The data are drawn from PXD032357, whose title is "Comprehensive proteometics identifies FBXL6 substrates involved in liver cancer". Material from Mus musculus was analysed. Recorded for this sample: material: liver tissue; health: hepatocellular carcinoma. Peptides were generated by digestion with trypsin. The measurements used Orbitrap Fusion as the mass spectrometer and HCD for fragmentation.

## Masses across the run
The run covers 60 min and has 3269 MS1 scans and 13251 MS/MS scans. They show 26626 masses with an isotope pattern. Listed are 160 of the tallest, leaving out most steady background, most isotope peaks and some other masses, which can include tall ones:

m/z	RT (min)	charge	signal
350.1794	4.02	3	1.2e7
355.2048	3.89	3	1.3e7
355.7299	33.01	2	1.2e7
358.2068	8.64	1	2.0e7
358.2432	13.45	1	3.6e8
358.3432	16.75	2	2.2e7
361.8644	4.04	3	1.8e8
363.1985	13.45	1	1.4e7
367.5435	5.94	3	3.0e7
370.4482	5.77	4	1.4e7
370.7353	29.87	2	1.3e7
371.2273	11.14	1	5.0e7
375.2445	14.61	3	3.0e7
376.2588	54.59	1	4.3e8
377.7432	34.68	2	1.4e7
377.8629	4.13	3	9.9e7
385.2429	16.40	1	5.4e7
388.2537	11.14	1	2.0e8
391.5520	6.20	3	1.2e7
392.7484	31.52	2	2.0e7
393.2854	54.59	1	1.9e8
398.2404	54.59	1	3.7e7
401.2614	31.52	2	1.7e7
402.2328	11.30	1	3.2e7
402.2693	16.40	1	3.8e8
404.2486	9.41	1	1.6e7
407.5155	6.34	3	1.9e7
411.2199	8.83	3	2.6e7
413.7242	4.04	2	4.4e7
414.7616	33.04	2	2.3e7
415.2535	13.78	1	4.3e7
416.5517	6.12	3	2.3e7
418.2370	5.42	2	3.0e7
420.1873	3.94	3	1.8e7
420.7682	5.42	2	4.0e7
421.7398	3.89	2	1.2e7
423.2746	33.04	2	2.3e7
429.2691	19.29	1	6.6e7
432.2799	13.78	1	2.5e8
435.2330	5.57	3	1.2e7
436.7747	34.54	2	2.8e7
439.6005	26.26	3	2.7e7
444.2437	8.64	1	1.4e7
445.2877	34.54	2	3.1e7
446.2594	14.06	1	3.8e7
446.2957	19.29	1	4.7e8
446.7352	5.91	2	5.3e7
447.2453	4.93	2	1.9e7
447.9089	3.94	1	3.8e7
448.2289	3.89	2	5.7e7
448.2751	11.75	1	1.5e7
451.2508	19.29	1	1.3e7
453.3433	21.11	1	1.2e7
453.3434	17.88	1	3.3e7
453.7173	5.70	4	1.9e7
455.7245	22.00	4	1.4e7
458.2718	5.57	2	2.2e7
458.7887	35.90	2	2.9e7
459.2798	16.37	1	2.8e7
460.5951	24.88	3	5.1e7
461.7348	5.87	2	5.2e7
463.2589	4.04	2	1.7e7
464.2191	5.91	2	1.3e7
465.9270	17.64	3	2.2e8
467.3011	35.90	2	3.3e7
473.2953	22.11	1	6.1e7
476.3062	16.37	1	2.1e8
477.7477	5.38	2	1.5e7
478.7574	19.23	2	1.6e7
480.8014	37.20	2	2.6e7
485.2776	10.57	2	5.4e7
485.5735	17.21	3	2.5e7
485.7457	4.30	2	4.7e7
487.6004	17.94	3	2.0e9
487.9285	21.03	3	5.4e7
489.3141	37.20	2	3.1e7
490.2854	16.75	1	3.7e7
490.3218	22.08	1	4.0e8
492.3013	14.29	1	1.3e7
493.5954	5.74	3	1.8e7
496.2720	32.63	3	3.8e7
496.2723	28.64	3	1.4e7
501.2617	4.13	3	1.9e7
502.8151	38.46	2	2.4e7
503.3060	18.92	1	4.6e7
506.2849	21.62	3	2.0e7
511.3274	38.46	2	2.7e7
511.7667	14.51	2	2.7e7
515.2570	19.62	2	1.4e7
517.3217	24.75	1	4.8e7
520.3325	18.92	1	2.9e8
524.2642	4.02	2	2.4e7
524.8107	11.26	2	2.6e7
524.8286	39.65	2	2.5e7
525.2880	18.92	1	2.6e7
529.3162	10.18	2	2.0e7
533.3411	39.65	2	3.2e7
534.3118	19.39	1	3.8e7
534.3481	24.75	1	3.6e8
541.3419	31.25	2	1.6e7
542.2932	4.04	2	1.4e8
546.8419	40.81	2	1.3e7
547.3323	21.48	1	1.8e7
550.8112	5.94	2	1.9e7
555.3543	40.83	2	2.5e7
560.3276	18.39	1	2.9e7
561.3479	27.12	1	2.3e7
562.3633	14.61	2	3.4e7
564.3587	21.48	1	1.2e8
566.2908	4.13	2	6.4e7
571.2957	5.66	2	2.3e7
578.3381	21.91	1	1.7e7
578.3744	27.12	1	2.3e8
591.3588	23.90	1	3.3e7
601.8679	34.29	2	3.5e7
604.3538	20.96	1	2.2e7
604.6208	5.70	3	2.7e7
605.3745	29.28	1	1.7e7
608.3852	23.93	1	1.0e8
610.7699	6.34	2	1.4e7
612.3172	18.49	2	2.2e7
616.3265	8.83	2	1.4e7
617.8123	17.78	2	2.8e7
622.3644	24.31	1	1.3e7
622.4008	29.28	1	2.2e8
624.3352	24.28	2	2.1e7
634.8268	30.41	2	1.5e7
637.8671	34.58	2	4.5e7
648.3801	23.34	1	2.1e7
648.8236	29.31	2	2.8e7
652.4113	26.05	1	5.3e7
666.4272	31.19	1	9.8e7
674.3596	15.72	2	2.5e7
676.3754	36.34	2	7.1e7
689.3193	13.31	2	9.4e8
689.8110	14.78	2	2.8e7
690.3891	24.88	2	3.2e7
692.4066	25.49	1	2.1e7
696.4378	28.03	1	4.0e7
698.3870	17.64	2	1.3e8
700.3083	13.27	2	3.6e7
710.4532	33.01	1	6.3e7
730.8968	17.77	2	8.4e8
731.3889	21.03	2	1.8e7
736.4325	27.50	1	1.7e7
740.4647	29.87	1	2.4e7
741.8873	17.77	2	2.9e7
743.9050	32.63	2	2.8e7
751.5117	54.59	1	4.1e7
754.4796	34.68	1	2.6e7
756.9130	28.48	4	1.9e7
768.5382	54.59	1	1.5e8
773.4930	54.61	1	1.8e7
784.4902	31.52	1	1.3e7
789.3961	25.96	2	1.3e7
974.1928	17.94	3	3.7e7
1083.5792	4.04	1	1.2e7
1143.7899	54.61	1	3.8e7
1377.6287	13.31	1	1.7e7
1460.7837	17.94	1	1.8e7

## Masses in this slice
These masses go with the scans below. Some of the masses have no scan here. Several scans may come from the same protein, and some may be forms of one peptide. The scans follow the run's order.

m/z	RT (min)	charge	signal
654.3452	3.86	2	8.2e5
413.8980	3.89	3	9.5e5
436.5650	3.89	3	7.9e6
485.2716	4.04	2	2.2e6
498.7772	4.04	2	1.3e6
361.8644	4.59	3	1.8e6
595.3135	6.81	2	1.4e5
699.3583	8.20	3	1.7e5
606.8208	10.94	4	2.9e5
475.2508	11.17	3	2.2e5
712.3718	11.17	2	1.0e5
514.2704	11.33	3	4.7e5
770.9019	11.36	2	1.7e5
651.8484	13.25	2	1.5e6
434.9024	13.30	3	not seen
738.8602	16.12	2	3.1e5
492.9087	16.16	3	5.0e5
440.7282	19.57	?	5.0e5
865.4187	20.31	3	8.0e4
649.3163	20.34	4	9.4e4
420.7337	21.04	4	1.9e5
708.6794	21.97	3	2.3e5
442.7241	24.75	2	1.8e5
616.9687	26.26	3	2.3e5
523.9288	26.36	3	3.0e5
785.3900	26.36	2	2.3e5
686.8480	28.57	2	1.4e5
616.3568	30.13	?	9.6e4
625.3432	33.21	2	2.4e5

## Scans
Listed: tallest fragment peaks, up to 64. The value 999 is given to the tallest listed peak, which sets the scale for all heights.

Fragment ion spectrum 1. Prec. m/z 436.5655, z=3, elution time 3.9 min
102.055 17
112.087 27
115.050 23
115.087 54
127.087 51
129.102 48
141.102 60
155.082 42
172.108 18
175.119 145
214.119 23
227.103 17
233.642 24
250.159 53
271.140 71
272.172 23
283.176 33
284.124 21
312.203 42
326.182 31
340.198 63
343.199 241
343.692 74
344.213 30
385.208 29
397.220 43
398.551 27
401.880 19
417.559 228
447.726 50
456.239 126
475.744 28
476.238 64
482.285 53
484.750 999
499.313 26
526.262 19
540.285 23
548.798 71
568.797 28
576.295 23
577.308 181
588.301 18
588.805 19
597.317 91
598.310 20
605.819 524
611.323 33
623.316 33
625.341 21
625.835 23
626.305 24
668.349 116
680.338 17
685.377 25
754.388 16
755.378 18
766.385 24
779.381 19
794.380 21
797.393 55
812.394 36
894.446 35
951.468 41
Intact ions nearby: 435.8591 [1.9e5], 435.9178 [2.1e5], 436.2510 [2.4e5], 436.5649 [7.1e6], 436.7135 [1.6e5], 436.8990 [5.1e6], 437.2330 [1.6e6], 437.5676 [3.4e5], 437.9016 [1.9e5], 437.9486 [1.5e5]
Fragment assignments: 175.119 -> y1 +R; 172.108 -> y3²⁺ +PA; 499.313 -> y4 +R; 250.159 -> y4²⁺; 685.377 -> y6 +GE; 456.239 -> y8²⁺ +PE; 484.750 -> y9²⁺ +G; 605.819 -> y10²⁺ +K[GG]; 340.198 -> b2 +PK[GG]; 397.220 -> b3 +G; 623.316 -> b5 +PE; 680.338 -> b6 +G; 326.182 -> y3-NH3; 482.285 -> y4-NH3; 611.323 -> y5-NH3; 668.349 -> y6-NH3; 797.393 -> y7-NH3; 894.446 -> y8-NH3; 447.726 -> y8-NH3²⁺; 951.468 -> y9-NH3; 475.744 -> y9-H2O²⁺; 476.238 -> y9-NH3²⁺; 312.203 -> a2; 127.087 -> int GP-CO; 155.082 -> int GP; 227.103 -> int PE; 284.124 -> int GPE; 526.262 -> int K[GG]GPE; 102.055 -> Imm-E; 112.087 -> Imm-R-NH3
First choice: PK[GG]GPEGERPAR (confidence 99%)

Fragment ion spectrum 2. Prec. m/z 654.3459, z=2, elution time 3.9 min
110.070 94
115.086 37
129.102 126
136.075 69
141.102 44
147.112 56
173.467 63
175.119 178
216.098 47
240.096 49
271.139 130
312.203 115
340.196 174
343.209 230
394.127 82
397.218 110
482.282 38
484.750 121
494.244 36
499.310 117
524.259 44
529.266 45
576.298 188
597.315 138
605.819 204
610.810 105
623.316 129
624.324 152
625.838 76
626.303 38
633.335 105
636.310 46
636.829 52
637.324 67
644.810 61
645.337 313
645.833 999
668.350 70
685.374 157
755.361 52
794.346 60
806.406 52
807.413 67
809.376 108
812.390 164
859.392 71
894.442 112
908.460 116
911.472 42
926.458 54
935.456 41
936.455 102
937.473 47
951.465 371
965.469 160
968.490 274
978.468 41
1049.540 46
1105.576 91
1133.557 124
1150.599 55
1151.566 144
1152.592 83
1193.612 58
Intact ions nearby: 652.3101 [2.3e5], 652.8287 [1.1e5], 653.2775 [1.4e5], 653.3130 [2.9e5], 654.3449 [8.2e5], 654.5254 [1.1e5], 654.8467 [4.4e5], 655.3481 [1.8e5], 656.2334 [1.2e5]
Same neutral mass as scan 1, at another charge and at about the same time. Recurring here: that scan's b2, b3, b5, y1, y4, y6, y9²⁺ and y10²⁺.
Fragment assignments: 175.119 -> y1 +R; 343.209 -> y3 +PA; 499.310 -> y4 +R; 685.374 -> y6 +GE; 911.472 -> y8 +PE; 968.490 -> y9 +G; 484.750 -> y9²⁺; 605.819 -> y10²⁺ +K[GG]; 340.196 -> b2 +PK[GG]; 397.218 -> b3 +G; 623.316 -> b5 +PE; 809.376 -> b7 +GE; 482.282 -> y4-NH3; 668.350 -> y6-NH3; 894.442 -> y8-NH3; 951.465 -> y9-NH3; 1193.612 -> y10-NH3; 312.203 -> a2; 645.337 -> precursor-H2O²⁺; 645.833 -> precursor-NH3²⁺
First choice: PK[GG]GPEGERPAR (confidence 99%)

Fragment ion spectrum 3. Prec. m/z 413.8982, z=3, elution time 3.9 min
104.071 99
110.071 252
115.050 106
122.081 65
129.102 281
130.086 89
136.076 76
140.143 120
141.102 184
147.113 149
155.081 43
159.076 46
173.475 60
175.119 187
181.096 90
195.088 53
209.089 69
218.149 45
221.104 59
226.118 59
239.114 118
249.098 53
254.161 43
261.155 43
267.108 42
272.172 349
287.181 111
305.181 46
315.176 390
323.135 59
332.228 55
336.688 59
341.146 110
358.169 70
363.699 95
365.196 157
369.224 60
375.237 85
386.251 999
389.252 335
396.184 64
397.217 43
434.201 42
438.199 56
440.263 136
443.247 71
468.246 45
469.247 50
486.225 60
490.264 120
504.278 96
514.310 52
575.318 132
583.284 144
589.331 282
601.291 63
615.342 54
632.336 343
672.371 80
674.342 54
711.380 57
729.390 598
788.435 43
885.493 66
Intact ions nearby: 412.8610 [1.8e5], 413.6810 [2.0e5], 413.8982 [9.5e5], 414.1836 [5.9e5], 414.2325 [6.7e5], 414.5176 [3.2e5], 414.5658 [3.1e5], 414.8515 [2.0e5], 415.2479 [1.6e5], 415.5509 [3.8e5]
Fragment assignments: 147.113 -> y1 +K; 389.252 -> y2 +K[GG]; 504.278 -> y3 +D; 575.318 -> y4 +A; 632.336 -> y5 +G; 729.390 -> y6 +P; 365.196 -> y6²⁺; 315.176 -> b3 +RSA; 129.102 -> y1-H2O; 130.086 -> y1-NH3; 711.380 -> y6-H2O; 490.264 -> y9-NH3²⁺; 397.217 -> b4-NH3; 287.181 -> a3; 226.118 -> int PGA; 341.146 -> int PGAD; 438.199 -> int PPGAD; 583.284 -> int PGADK[GG]
First choice: RSAVPPGADK[GG]K (confidence 99%)

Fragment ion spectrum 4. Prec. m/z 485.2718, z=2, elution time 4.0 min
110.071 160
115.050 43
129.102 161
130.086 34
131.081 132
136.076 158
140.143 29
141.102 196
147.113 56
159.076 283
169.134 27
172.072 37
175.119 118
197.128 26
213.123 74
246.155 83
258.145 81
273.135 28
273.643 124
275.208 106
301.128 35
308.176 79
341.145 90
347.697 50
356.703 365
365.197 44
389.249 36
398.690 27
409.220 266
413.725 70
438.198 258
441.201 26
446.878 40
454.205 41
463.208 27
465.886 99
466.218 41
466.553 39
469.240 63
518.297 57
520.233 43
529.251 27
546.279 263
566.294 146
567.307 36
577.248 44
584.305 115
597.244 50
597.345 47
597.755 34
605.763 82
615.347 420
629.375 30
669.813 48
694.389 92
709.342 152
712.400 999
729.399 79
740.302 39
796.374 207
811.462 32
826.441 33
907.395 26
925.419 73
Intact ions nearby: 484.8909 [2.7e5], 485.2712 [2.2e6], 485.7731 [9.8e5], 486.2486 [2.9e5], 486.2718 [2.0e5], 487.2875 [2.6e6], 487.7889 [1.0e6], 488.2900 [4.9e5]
Fragment assignments: 147.113 -> y1 +K; 275.208 -> y2 +K; 518.297 -> y5 +GAD; 615.347 -> y6 +P; 308.176 -> y6²⁺; 712.400 -> y7 +P; 356.703 -> y7²⁺; 811.462 -> y8 +V; 159.076 -> b2 +SA; 258.145 -> b3 +V; 129.102 -> y1-H2O; 130.086 -> y1-NH3; 694.389 -> y7-H2O; 347.697 -> y7-H2O²⁺; 131.081 -> a2; 169.134 -> int VP-CO; 197.128 -> int VP; 341.145 -> int PGAD; 438.198 -> int PPGAD; 469.240 -> int PGADK; 566.294 -> int PPGADK
First choice: SAVPPGADKK (confidence 99%)

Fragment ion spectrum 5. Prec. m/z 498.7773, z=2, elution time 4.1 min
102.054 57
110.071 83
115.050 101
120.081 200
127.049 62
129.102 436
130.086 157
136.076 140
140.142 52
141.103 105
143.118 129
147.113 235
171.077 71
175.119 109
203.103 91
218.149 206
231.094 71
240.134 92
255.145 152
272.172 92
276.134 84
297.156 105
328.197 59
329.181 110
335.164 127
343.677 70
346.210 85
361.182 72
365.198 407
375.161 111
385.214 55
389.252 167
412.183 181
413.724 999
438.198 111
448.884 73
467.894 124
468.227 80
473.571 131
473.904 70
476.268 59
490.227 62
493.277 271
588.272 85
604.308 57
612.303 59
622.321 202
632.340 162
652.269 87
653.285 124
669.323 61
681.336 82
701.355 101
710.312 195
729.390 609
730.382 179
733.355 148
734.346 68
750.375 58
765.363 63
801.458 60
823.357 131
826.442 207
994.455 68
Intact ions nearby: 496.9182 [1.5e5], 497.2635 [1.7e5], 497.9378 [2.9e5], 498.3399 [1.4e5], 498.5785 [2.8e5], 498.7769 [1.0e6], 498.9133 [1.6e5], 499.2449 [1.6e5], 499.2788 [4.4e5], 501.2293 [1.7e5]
Compared with scan 3, the neutral mass is about 243.13 Da lighter. The peaks in common include that scan's y1, y2, y5, y6 and y6²⁺.
Fragment assignments: 147.113 -> y1 +K; 389.252 -> y2 +K[GG]; 632.340 -> y5 +GAD; 729.390 -> y6 +P; 365.198 -> y6²⁺; 826.442 -> y7 +P; 413.724 -> y7²⁺; 493.277 -> b6; 129.102 -> y1-H2O; 130.086 -> y1-NH3; 143.118 -> a2; 438.198 -> int PPGAD
First choice: AVPPGADK[GG]K (confidence 99%)

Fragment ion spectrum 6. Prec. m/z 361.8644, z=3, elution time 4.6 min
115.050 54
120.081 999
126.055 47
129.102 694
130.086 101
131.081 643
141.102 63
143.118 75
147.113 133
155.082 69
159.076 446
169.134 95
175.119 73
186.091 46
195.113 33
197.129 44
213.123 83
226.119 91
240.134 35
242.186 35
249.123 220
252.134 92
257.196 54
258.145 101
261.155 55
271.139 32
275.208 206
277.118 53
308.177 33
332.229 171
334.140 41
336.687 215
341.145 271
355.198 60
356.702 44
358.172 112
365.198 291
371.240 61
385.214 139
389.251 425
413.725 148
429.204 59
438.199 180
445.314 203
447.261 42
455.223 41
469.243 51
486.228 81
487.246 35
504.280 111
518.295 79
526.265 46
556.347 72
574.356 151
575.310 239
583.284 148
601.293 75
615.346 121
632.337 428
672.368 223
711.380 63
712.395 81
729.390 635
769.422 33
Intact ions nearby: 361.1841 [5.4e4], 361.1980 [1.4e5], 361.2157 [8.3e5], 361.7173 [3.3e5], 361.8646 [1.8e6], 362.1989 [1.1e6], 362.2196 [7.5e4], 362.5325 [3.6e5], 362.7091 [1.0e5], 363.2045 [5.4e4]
Relative to scan 5, this peptide measures about 87.03 Da heavier. The peaks in common include scan 5's y1, y2, y5, y6, y6²⁺ and y7²⁺.
Fragment assignments: 147.113 -> y1 +K; 389.251 -> y2 +K[GG]; 504.280 -> y3 +D; 575.310 -> y4 +A; 632.337 -> y5 +G; 729.390 -> y6 +P; 365.198 -> y6²⁺; 413.725 -> y7²⁺ +P; 159.076 -> b2 +SA; 258.145 -> b3 +V; 355.198 -> b4 +P; 469.243 -> b9²⁺; 129.102 -> y1-H2O; 130.086 -> y1-NH3; 371.240 -> y2-H2O; 487.246 -> y3-NH3; 711.380 -> y6-H2O; 240.134 -> b3-H2O; 131.081 -> a2; 226.119 -> int PGA; 252.134 -> int PPG; 341.145 -> int PGAD; 438.199 -> int PPGAD; 486.228 -> int GADK[GG]; 583.284 -> int PGADK[GG]
First choice: SAVPPGADK[GG]K (confidence 99%)

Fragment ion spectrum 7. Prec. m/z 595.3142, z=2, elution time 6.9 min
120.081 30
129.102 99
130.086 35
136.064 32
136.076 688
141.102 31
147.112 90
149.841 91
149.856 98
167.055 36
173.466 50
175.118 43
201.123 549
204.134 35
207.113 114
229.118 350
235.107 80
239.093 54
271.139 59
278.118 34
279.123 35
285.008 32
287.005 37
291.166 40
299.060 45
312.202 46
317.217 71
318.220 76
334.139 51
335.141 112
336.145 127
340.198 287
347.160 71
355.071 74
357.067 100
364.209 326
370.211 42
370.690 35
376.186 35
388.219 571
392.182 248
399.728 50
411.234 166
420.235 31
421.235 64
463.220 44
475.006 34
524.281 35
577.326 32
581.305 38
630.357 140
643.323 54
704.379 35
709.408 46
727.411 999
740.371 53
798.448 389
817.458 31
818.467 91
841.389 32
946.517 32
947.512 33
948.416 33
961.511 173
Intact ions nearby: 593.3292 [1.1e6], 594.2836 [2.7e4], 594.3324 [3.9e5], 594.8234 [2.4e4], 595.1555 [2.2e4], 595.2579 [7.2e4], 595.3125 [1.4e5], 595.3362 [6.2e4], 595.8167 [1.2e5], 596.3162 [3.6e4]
Fragment assignments: 147.112 -> y1 +K; 204.134 -> y2 +G; 291.166 -> y3 +S; 388.219 -> y4 +P; 630.357 -> y5 +K[GG]; 727.411 -> y6 +P; 364.209 -> y6²⁺; 798.448 -> y7 +A; 399.728 -> y7²⁺; 961.511 -> y8 +Y; 229.118 -> b2 +DL; 392.182 -> b3 +Y; 463.220 -> b4 +A; 129.102 -> y1-H2O; 130.086 -> y1-NH3; 370.211 -> y4-H2O; 201.123 -> a2; 207.113 -> int YA-CO; 235.107 -> int YA; 312.202 -> int PK[GG]-CO; 340.198 -> int PK[GG]; 411.234 -> int APK[GG]; 524.281 -> int PK[GG]PS; 581.305 -> int PK[GG]PSG; 136.076 -> Imm-Y
First choice: DLYAPK[GG]PSGK (confidence 99%)

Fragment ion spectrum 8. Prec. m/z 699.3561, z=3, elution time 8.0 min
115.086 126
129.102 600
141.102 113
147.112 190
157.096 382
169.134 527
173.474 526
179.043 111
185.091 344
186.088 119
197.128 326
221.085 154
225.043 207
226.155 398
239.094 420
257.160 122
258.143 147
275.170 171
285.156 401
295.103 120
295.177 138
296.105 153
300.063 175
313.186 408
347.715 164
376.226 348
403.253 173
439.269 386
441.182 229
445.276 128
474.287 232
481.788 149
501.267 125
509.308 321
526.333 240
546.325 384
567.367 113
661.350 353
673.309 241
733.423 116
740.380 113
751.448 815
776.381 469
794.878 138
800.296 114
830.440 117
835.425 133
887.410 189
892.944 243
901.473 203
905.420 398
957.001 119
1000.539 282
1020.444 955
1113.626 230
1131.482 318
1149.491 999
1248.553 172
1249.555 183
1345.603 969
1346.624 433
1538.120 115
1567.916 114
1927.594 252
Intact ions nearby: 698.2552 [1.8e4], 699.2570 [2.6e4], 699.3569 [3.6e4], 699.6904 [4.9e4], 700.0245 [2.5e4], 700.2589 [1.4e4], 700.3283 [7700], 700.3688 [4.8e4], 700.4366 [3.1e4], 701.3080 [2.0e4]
Fragment assignments: 147.112 -> y1 +K; 275.170 -> y2 +Q; 445.276 -> y4 +GL; 546.325 -> y5 +T; 661.350 -> y6 +D; 776.381 -> y7 +D; 905.420 -> y8 +E; 1020.444 -> y9 +D; 1149.491 -> y10 +E; 1248.553 -> y11 +V; 1345.603 -> y12 +P; 673.309 -> y12²⁺; 185.091 -> b2 +SP; 313.186 -> b3 +K; 157.096 -> b3²⁺; 509.308 -> b5 +PV; 751.448 -> b6 +K[GG]; 376.226 -> b6²⁺; 474.287 -> b8²⁺ +PV; 129.102 -> y1-H2O; 257.160 -> y2-H2O; 258.143 -> y2-NH3; 887.410 -> y8-H2O; 1131.482 -> y10-H2O; 295.177 -> b3-H2O; 733.423 -> b6-H2O; 169.134 -> int PV-CO; 197.128 -> int PV; 226.155 -> int PK; 439.269 -> int PVK[GG]; 1249.555 -> y11+i
First choice: SPKPVK[GG]PVEDEDDTGLQK (confidence 99%)

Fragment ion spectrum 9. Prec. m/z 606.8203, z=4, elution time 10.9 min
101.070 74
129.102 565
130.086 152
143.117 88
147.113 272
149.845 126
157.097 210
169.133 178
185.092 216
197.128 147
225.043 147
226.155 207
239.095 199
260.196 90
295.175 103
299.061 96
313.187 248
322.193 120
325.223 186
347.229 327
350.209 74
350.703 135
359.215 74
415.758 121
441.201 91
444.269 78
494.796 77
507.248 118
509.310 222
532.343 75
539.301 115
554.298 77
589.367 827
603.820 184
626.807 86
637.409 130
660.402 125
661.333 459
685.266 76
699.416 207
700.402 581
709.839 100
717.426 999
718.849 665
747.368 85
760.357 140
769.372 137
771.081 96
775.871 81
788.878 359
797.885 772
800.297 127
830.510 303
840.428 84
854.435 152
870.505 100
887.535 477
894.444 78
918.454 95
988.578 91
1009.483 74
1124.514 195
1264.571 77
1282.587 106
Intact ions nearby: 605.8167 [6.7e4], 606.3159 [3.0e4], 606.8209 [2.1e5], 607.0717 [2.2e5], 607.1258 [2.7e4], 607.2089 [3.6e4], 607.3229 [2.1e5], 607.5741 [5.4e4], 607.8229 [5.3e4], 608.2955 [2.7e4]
Against scan 8, the neutral mass is about 328.21 Da heavier. The peaks in common include scan 8's b2, b3, b3²⁺, b5 and y1.
Fragment assignments: 147.113 -> y1 +K; 260.196 -> y2 +L; 347.229 -> y3 +S; 589.367 -> y4 +K[GG]; 197.128 -> y4³⁺; 717.426 -> y5 +Q; 359.215 -> y5²⁺; 830.510 -> y6 +L; 415.758 -> y6²⁺; 887.535 -> y7 +G; 444.269 -> y7²⁺; 988.578 -> y8 +T; 494.796 -> y8²⁺; 894.444 -> y15²⁺; 185.092 -> b2 +SP; 313.187 -> b3 +K; 157.097 -> b3²⁺; 509.310 -> b5 +PV; 637.409 -> b6 +K; 539.301 -> b10²⁺; 603.820 -> b11²⁺ +E; 661.333 -> b12²⁺ +D; 718.849 -> b13²⁺ +D; 769.372 -> b14²⁺ +T; 797.885 -> b15²⁺ +G; 918.454 -> b17²⁺ +LQ; 129.102 -> y1-H2O; 130.086 -> y1-NH3; 699.416 -> y5-H2O; 700.402 -> y5-NH3; 350.209 -> y5-H2O²⁺; 350.703 -> y5-NH3²⁺; 870.505 -> y7-NH3; 295.175 -> b3-H2O; 709.839 -> b13-H2O²⁺; 788.878 -> b15-H2O²⁺; 226.155 -> int PK; 325.223 -> int KPV; 441.201 -> int PVED; 685.266 -> int PVEDED; 101.070 -> Imm-Q
First choice: SPKPVKPVEDEDDTGLQK[GG]SLK (confidence 98%)

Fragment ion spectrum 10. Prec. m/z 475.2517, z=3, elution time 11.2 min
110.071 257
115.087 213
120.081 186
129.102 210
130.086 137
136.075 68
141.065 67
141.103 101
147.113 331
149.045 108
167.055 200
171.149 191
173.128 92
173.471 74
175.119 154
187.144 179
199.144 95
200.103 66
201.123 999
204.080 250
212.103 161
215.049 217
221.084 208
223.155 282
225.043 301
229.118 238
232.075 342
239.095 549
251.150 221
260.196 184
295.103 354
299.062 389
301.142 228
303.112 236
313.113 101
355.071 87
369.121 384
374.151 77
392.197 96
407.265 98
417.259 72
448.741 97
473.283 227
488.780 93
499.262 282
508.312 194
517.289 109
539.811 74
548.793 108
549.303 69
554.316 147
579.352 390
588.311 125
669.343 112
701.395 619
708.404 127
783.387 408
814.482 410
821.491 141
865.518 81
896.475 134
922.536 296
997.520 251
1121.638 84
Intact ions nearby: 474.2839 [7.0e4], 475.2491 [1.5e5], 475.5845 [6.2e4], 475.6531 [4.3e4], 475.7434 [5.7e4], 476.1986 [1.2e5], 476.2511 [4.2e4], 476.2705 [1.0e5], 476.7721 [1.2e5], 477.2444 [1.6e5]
Fragment assignments: 147.113 -> y1 +K; 260.196 -> y2 +L; 407.265 -> y3 +F; 508.312 -> y4 +T; 579.352 -> y5 +A; 821.491 -> y6 +K[GG]; 922.536 -> y7 +T; 1121.638 -> y9 +AQ; 232.075 -> b2 +AC[Carbamidomethyl]; 303.112 -> b3 +A; 374.151 -> b4 +A; 129.102 -> y1-H2O; 130.086 -> y1-NH3; 517.289 -> y8-NH3²⁺; 204.080 -> a2; 120.081 -> Imm-F
First choice: AC[Carbamidomethyl]AAQTK[GG]ATFLK (confidence 99%)

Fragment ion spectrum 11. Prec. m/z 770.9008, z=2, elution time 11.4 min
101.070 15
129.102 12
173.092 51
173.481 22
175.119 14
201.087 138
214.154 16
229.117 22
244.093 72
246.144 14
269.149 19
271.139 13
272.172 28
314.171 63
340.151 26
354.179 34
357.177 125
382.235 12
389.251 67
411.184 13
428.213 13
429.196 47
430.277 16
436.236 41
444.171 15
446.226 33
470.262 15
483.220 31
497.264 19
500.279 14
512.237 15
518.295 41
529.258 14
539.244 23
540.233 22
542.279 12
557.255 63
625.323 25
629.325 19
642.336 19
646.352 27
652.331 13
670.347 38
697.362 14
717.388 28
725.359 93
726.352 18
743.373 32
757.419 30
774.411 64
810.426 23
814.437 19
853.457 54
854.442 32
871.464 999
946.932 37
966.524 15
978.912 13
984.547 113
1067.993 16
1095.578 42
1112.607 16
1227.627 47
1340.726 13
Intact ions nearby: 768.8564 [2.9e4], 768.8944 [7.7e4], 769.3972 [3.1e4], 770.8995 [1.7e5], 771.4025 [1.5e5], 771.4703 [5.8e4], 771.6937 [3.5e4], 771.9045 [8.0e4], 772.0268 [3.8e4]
Fragment assignments: 389.251 -> y2 +K[GG]K; 518.295 -> y3 +E; 646.352 -> y4 +Q; 717.388 -> y5 +A; 774.411 -> y6 +G; 871.464 -> y7 +P; 436.236 -> y7²⁺; 984.547 -> y8 +L; 1112.607 -> y9 +Q; 1227.627 -> y10 +D; 1340.726 -> y11 +L; 201.087 -> b2 +AE; 314.171 -> b3 +L; 429.196 -> b4 +D; 557.255 -> b5 +Q; 670.347 -> b6 +L; 129.102 -> y1-H2O; 500.279 -> y3-H2O; 629.325 -> y4-NH3; 853.457 -> y7-H2O; 854.442 -> y7-NH3; 1095.578 -> y9-NH3; 411.184 -> b4-H2O; 539.244 -> b5-H2O; 540.233 -> b5-NH3; 652.331 -> b6-H2O; 173.092 -> a2; 529.258 -> a5; 229.117 -> int LD; 244.093 -> int DQ; 354.179 -> int PGAQ; 357.177 -> int LDQ; 470.262 -> int LDQL; 483.220 -> int PGAQE; 725.359 -> int PGAQEK[GG]; 101.070 -> Imm-Q
First choice: AELDQLPGAQEK[GG]K (confidence 99%)

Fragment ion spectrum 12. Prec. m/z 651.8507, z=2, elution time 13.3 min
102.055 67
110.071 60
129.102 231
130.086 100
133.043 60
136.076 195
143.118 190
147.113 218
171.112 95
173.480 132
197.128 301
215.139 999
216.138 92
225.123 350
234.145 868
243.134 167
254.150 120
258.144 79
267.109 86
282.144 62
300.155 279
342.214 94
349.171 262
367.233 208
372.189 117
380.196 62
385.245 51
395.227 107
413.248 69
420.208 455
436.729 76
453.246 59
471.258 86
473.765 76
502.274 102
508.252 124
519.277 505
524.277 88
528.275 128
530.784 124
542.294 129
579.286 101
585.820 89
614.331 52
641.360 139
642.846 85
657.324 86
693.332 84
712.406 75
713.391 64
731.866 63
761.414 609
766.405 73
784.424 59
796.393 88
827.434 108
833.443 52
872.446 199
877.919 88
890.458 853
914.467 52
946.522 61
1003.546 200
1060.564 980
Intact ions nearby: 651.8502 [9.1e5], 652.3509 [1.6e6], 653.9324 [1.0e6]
Fragment assignments: 147.113 -> y1 +K; 234.145 -> y2 +S; 349.171 -> y3 +D; 420.208 -> y4 +A; 519.277 -> y5 +V; 761.414 -> y6 +K[GG]; 890.458 -> y7 +E; 1003.546 -> y8 +L; 502.274 -> y8²⁺; 1060.564 -> y9 +G; 530.784 -> y9²⁺; 243.134 -> b2 +EL; 300.155 -> b3 +G; 784.424 -> b6 +LEK[GG]; 129.102 -> y1-H2O; 130.086 -> y1-NH3; 872.446 -> y7-H2O; 436.729 -> y7-H2O²⁺; 225.123 -> b2-H2O; 282.144 -> b3-H2O; 395.227 -> b4-H2O; 524.277 -> b5-H2O; 766.405 -> b6-H2O; 102.055 -> a1; 215.139 -> a2; 642.846 -> precursor-H2O²⁺; 143.118 -> int LG-CO; 171.112 -> int LG; 342.214 -> int K[GG]V; 372.189 -> int EK[GG]; 413.248 -> int K[GG]VA; 453.246 -> int EK[GG]V-H2O; 471.258 -> int EK[GG]V; 528.275 -> int K[GG]VAD; 542.294 -> int GLEK[GG]
First choice: ELGLEK[GG]VADSK (confidence 99%)

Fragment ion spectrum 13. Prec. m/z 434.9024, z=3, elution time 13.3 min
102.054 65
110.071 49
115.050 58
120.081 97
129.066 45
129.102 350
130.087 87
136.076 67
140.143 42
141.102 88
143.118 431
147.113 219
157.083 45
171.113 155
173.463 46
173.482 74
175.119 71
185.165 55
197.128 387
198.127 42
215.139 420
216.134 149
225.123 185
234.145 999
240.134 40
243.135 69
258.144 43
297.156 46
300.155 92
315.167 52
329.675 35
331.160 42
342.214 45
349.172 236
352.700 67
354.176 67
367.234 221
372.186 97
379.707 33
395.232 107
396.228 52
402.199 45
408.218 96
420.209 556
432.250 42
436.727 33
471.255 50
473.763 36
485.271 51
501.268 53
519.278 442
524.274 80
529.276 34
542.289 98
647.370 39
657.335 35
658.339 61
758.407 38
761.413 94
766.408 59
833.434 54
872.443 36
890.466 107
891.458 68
The same neutral mass as scan 12, in a different charge state and at about the same time. The peaks in common include that scan's b3, y1, y2, y3, y4, y5, y6 and y7.
Fragment assignments: 147.113 -> y1 +K; 234.145 -> y2 +S; 349.172 -> y3 +D; 420.209 -> y4 +A; 519.278 -> y5 +V; 761.413 -> y6 +K[GG]; 890.466 -> y7 +E; 243.135 -> b2 +EL; 300.155 -> b3 +G; 129.102 -> y1-H2O; 130.087 -> y1-NH3; 216.134 -> y2-H2O; 331.160 -> y3-H2O; 402.199 -> y4-H2O; 501.268 -> y5-H2O; 872.443 -> y7-H2O; 436.727 -> y7-H2O²⁺; 225.123 -> b2-H2O; 395.232 -> b4-H2O; 524.274 -> b5-H2O; 766.408 -> b6-H2O; 102.054 -> a1; 215.139 -> a2; 143.118 -> int LG-CO; 171.113 -> int LG; 342.214 -> int K[GG]V; 354.176 -> int EK[GG]-H2O; 372.186 -> int EK[GG]; 471.255 -> int EK[GG]V; 485.271 -> int LEK[GG]; 542.289 -> int GLEK[GG]
First choice: ELGLEK[GG]VADSK (confidence 99%)

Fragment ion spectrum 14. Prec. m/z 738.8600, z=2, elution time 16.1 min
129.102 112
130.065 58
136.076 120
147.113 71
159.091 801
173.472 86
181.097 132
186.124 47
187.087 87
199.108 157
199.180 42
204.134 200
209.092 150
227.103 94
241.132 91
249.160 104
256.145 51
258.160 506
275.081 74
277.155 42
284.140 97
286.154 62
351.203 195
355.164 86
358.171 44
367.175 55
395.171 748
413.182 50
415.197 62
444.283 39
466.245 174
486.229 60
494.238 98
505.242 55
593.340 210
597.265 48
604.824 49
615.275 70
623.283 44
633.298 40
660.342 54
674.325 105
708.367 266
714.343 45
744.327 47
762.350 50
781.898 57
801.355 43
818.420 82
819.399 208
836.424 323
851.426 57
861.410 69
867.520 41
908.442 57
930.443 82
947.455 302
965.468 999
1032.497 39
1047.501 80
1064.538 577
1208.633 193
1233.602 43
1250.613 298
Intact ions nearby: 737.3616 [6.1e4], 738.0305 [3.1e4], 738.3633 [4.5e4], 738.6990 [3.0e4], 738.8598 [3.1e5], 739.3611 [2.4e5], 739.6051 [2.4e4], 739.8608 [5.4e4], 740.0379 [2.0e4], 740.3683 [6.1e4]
Fragment assignments: 147.113 -> y1 +K; 204.134 -> y2 +G; 351.203 -> y3 +F; 593.340 -> y4 +K[GG]; 708.367 -> y5 +D; 836.424 -> y6 +Q; 965.468 -> y7 +E; 1064.538 -> y8 +V; 1250.613 -> y9 +W; 227.103 -> b2 +EP; 413.182 -> b3 +W; 129.102 -> y1-H2O; 186.124 -> y2-H2O; 818.420 -> y6-H2O; 819.399 -> y6-NH3; 947.455 -> y7-H2O; 1047.501 -> y8-NH3; 209.092 -> b2-H2O; 395.171 -> b3-H2O; 494.238 -> b4-H2O; 623.283 -> b5-H2O; 199.108 -> a2; 256.145 -> int PW-CO; 258.160 -> int WV-CO; 284.140 -> int PW; 286.154 -> int WV; 358.171 -> int DK[GG]; 415.197 -> int WVE; 486.229 -> int QDK[GG]; 505.242 -> int DK[GG]F; 615.275 -> int EQDK[GG]; 633.298 -> int QDK[GG]F; 159.091 -> Imm-W
First choice: EPWVEQDK[GG]FGK (confidence 99%)

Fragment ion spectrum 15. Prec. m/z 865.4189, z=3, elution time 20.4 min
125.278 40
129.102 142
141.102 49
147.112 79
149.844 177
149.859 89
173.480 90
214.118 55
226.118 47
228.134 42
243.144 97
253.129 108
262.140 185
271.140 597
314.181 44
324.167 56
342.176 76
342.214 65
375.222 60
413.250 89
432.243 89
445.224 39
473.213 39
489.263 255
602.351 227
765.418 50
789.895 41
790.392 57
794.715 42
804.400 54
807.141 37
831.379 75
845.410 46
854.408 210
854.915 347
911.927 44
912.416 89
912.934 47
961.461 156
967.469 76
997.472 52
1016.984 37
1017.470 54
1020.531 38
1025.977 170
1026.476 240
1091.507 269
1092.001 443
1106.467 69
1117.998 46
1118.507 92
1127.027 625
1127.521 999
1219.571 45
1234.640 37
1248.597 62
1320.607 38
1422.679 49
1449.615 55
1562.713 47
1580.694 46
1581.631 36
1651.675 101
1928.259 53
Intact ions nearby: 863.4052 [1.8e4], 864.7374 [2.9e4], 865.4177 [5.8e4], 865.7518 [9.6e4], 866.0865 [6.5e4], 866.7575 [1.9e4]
Fragment assignments: 147.112 -> y1 +K; 262.140 -> y2 +D; 375.222 -> y3 +L; 432.243 -> y4 +G; 489.263 -> y5 +G; 602.351 -> y6 +I; 804.400 -> y8 +SD; 967.469 -> y9 +Y; 1422.679 -> y13; 789.895 -> y14²⁺ +R; 854.408 -> y15²⁺ +E; 911.927 -> y16²⁺ +D; 961.461 -> y17²⁺ +V; 1025.977 -> y18²⁺ +E; 1091.507 -> y19²⁺ +M; 1127.027 -> y20²⁺ +A; 342.214 -> b2 +VK[GG]; 413.250 -> b3 +A; 129.102 -> y1-H2O; 845.410 -> y15-H2O²⁺; 1016.984 -> y18-H2O²⁺; 1017.470 -> y18-NH3²⁺; 1117.998 -> y20-H2O²⁺; 1118.507 -> y20-NH3²⁺; 228.134 -> int IGG; 445.224 -> int K[GG]AM; 790.392 -> y14²⁺+i; 854.915 -> y15²⁺+i; 1026.476 -> y18²⁺+i; 1092.001 -> y19²⁺+i; 1127.521 -> y20²⁺+i
First choice: VK[GG]AMEVDERPTEQYSDIGGLDK (confidence 99%)

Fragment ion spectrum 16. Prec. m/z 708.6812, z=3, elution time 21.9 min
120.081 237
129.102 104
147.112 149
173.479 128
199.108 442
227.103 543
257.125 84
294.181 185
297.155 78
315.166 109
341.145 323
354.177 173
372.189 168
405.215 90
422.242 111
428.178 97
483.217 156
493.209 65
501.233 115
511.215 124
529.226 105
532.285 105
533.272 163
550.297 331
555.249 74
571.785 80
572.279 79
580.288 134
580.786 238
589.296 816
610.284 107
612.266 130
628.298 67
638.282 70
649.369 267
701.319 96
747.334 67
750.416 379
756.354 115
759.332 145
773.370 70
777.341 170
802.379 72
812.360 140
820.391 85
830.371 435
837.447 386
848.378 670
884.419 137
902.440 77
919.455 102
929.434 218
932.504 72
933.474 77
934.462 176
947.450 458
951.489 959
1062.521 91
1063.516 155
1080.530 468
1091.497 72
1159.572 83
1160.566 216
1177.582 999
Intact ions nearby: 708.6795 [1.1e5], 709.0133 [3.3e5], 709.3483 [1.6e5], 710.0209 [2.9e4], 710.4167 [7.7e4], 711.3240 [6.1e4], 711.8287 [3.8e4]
Fragment assignments: 147.112 -> y1 +K; 294.181 -> y2 +F; 422.242 -> y3 +Q; 550.297 -> y4 +Q; 649.369 -> y5 +V; 750.416 -> y6 +T; 837.447 -> y7 +S; 951.489 -> y8 +N; 1080.530 -> y9 +E; 1177.582 -> y10 +P; 589.296 -> y10²⁺; 372.189 -> b2 +EK[GG]; 501.233 -> b3 +E; 777.341 -> b5 +EF; 848.378 -> b6 +A; 947.450 -> b7 +V; 129.102 -> y1-H2O; 405.215 -> y3-NH3; 532.285 -> y4-H2O; 533.272 -> y4-NH3; 933.474 -> y8-H2O; 934.462 -> y8-NH3; 1062.521 -> y9-H2O; 1063.516 -> y9-NH3; 1159.572 -> y10-H2O; 1160.566 -> y10-NH3; 580.288 -> y10-H2O²⁺; 580.786 -> y10-NH3²⁺; 354.177 -> b2-H2O; 483.217 -> b3-H2O; 612.266 -> b4-H2O; 759.332 -> b5-H2O; 830.371 -> b6-H2O; 929.434 -> b7-H2O; 919.455 -> a7; 199.108 -> int PE-CO; 227.103 -> int PE; 257.125 -> int QQ; 341.145 -> int PEN; 428.178 -> int PENS; 529.226 -> int PENST; 628.298 -> int PENSTV; 120.081 -> Imm-F
First choice: EK[GG]EEFAVPENSTVQQFK (confidence 99%)

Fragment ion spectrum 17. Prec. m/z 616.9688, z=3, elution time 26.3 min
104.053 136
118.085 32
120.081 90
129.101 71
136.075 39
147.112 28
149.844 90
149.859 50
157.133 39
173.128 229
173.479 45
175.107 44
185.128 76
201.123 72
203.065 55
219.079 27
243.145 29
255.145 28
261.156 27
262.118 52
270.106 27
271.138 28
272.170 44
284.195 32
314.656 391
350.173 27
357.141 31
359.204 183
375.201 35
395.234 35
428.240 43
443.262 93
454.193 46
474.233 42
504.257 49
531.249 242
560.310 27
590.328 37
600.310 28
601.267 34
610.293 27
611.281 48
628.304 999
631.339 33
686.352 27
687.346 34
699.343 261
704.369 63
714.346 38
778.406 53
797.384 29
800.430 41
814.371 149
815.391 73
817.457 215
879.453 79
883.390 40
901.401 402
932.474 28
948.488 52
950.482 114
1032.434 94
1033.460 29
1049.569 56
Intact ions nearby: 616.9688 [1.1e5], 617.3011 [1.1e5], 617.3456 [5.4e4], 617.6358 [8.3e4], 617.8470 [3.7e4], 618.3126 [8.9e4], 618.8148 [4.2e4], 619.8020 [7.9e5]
Fragment assignments: 272.170 -> y2 +PR; 359.204 -> y3 +S; 474.233 -> y4 +D; 531.249 -> y5 +G; 628.304 -> y6 +P; 314.656 -> y6²⁺; 699.343 -> y7 +A; 350.173 -> y7²⁺; 814.371 -> y8 +D; 901.401 -> y9 +S; 1032.434 -> y10 +M; 201.123 -> b2 +SL; 443.262 -> b3 +K[GG]; 590.328 -> b4 +F; 704.369 -> b5 +N; 817.457 -> b6 +L; 948.488 -> b7 +M; 255.145 -> y2-NH3; 610.293 -> y6-H2O; 611.281 -> y6-NH3; 883.390 -> y9-H2O; 686.352 -> b5-H2O; 687.346 -> b5-NH3; 800.430 -> b6-NH3; 173.128 -> a2; 203.065 -> int SD; 219.079 -> int MS; 262.118 -> int FN; 270.106 -> int PGD; 357.141 -> int PGDS; 375.201 -> int FNL; 454.193 -> int PGDSP; 504.257 -> int K[GG]FN; 104.053 -> Imm-M; 120.081 -> Imm-F
First choice: SLK[GG]FNLMSDAPGDSPR (confidence 99%)

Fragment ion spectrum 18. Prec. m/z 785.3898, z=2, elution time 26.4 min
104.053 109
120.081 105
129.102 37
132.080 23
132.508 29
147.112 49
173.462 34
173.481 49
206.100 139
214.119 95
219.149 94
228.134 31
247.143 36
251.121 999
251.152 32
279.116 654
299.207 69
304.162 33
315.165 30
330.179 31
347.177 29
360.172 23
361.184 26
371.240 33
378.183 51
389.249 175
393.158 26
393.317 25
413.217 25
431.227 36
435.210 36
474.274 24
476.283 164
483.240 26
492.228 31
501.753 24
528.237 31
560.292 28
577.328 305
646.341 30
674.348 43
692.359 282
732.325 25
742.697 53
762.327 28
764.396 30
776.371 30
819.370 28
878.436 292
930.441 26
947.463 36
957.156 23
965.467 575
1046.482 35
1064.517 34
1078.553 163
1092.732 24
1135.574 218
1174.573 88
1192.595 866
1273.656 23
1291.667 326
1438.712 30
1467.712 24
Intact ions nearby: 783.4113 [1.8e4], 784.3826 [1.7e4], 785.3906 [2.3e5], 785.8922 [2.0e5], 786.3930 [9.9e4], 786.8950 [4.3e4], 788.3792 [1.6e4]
Fragment assignments: 147.112 -> y1 +K; 389.249 -> y2 +K[GG]; 476.283 -> y3 +S; 577.328 -> y4 +T; 692.359 -> y5 +D; 965.467 -> y7 +SW; 483.240 -> y7²⁺; 1078.553 -> y8 +L; 1135.574 -> y9 +G; 1192.595 -> y10 +G; 1291.667 -> y11 +V; 646.341 -> y11²⁺; 1438.712 -> y12 +F; 279.116 -> b2 +MF; 378.183 -> b3 +V; 435.210 -> b4 +G; 492.228 -> b5 +G; 878.436 -> b8 +LSW; 129.102 -> y1-H2O; 371.240 -> y2-H2O; 674.348 -> y5-H2O; 947.463 -> y7-H2O; 1174.573 -> y10-H2O; 1273.656 -> y11-H2O; 360.172 -> b3-H2O; 251.121 -> a2; 776.371 -> precursor-H2O²⁺; 214.119 -> int VGG; 219.149 -> int FV-CO; 228.134 -> int GGL; 247.143 -> int FV; 315.165 -> int GGLS; 330.179 -> int SK[GG]; 361.184 -> int FVGG; 413.217 -> int TSK[GG]-H2O; 431.227 -> int TSK[GG]; 104.053 -> Imm-M; 120.081 -> Imm-F
First choice: MFVGGLSWDTSK[GG]K (confidence 99%)

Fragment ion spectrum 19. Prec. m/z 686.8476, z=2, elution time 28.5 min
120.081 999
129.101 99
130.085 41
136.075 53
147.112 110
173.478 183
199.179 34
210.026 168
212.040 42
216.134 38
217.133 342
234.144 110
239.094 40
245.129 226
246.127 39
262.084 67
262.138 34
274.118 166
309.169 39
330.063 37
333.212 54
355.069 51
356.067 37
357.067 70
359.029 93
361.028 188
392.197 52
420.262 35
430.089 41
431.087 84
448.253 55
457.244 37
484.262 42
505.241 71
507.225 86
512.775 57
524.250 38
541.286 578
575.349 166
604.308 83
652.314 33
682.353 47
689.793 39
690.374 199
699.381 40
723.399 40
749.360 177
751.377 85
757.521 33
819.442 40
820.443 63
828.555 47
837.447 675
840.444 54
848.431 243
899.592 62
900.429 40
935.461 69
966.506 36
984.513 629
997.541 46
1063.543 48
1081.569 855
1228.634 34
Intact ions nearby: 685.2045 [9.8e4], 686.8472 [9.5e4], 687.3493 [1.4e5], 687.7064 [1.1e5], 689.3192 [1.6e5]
Fragment assignments: 147.112 -> y1 +K; 234.144 -> y2 +S; 333.212 -> y3 +V; 575.349 -> y4 +K[GG]; 690.374 -> y5 +D; 837.447 -> y6 +F; 984.513 -> y7 +F; 1081.569 -> y8 +P; 541.286 -> y8²⁺; 1228.634 -> y9 +F; 129.101 -> y1-H2O; 130.085 -> y1-NH3; 216.134 -> y2-H2O; 966.506 -> y7-H2O; 274.118 -> b3-H2O; 217.133 -> int FP-CO; 245.129 -> int FP; 392.197 -> int FPF; 505.241 -> int FDK[GG]; 507.225 -> int PFFD; 604.308 -> int FDK[GG]V; 749.360 -> int PFFDK[GG]; 848.431 -> int PFFDK[GG]V; 120.081 -> Imm-F
First choice: GSFPFFDK[GG]VSK (confidence 99%)

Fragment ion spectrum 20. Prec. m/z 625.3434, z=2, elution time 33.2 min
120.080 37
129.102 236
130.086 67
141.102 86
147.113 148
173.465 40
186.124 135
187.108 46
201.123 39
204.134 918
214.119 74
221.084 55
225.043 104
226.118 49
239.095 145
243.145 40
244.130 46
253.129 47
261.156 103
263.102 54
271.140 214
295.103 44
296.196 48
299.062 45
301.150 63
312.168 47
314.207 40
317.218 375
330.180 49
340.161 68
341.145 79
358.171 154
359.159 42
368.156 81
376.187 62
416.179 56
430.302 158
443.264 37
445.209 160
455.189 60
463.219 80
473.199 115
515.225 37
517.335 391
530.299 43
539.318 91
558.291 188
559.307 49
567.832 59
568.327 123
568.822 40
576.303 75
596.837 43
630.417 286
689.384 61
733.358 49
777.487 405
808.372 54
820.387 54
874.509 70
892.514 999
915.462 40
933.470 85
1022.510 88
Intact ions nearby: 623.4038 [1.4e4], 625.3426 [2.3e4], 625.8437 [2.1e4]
Fragment assignments: 147.113 -> y1 +K; 204.134 -> y2 +G; 317.218 -> y3 +I; 430.302 -> y4 +L; 517.335 -> y5 +S; 630.417 -> y6 +L; 777.487 -> y7 +F; 892.514 -> y8 +D; 567.832 -> y9²⁺ +K[GG]; 358.171 -> b2 +DK[GG]; 473.199 -> b3 +D; 733.358 -> b5 +FL; 820.387 -> b6 +S; 933.470 -> b7 +L; 129.102 -> y1-H2O; 130.086 -> y1-NH3; 186.124 -> y2-H2O; 187.108 -> y2-NH3; 874.509 -> y8-H2O; 340.161 -> b2-H2O; 341.145 -> b2-NH3; 455.189 -> b3-H2O; 915.462 -> b7-H2O; 330.180 -> a2; 445.209 -> a3; 201.123 -> int LS; 263.102 -> int DF; 296.196 -> int LSL-H2O; 314.207 -> int LSL; 376.187 -> int DFL; 463.219 -> int DFLS; 120.080 -> Imm-F
First choice: DK[GG]DFLSLIGK (confidence 99%)

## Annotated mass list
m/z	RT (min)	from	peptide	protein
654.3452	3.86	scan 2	PK[GG]GPEGERPAR	Rps10
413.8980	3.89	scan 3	RSAVPPGADK[GG]K	Rps10
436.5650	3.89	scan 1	PK[GG]GPEGERPAR	Rps10
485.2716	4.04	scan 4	SAVPPGADKK	Rps10
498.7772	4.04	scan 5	AVPPGADK[GG]K	Rps10
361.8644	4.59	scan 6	SAVPPGADK[GG]K	Rps10
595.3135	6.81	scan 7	DLYAPK[GG]PSGK	Pcdh1
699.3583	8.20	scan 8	SPKPVK[GG]PVEDEDDTGLQK	Pcdh1
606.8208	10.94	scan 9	SPKPVKPVEDEDDTGLQK[GG]SLK	Pcdh1
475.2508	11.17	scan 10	AC[Carbamidomethyl]AAQTK[GG]ATFLK	Psmc3
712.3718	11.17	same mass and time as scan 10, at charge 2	AC[Carbamidomethyl]AAQTK[GG]ATFLK	Psmc3
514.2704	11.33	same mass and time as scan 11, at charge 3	AELDQLPGAQEK[GG]K	Abcg2
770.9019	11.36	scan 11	AELDQLPGAQEK[GG]K	Abcg2
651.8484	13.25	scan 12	ELGLEK[GG]VADSK	Abcg2
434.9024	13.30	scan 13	ELGLEK[GG]VADSK	Abcg2
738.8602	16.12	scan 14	EPWVEQDK[GG]FGK	Hpd
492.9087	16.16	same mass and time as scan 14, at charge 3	EPWVEQDK[GG]FGK	Hpd
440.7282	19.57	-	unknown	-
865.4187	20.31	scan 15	VK[GG]AMEVDERPTEQYSDIGGLDK	Psmc3
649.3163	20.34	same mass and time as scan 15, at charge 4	VK[GG]AMEVDERPTEQYSDIGGLDK	Psmc3
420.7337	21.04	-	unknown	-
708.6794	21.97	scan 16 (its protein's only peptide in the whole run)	EK[GG]EEFAVPENSTVQQFK	Ubqln2 (rests on one peptide)
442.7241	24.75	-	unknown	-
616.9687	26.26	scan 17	SLK[GG]FNLMSDAPGDSPR	Pcdh1
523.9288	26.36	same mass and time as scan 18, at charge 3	MFVGGLSWDTSK[GG]K	Hnrnpab
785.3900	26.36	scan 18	MFVGGLSWDTSK[GG]K	Hnrnpab
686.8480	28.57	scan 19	GSFPFFDK[GG]VSK	a variant or close relative of Cyp2c40
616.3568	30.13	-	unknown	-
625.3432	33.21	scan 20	DK[GG]DFLSLIGK	Cyp2c40

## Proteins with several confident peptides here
- Scans 1, 2, 3, 4, 5 and 6: 4 peptides of Small ribosomal subunit protein eS10 (Rps10, P63325). These scans cover residues 106-116 and 129-139 of its 165 residues.
- Scans 7, 8, 9 and 17: 4 peptides of Protocadherin 1 (Pcdh1, F7BJK1). These scans cover residues 734-743 and 757-790 of its 1077 residues.
- Scans 10 and 15: 2 peptides of 26S proteasome regulatory subunit 6A (Psmc3, O88685). These scans cover residues 175-196 and 242-253 of its 442 residues.
- Scans 11, 12 and 13: 2 peptides of Broad substrate specificity ATP-binding cassette transporter ABCG2 (Abcg2, Q7TMS5). These scans cover residues 166-176 and 347-359 of its 657 residues.
- Scans 19 and 20: 2 peptides of Cytochrome P450 2C40 (Cyp2c40, P56657) or of its close relatives.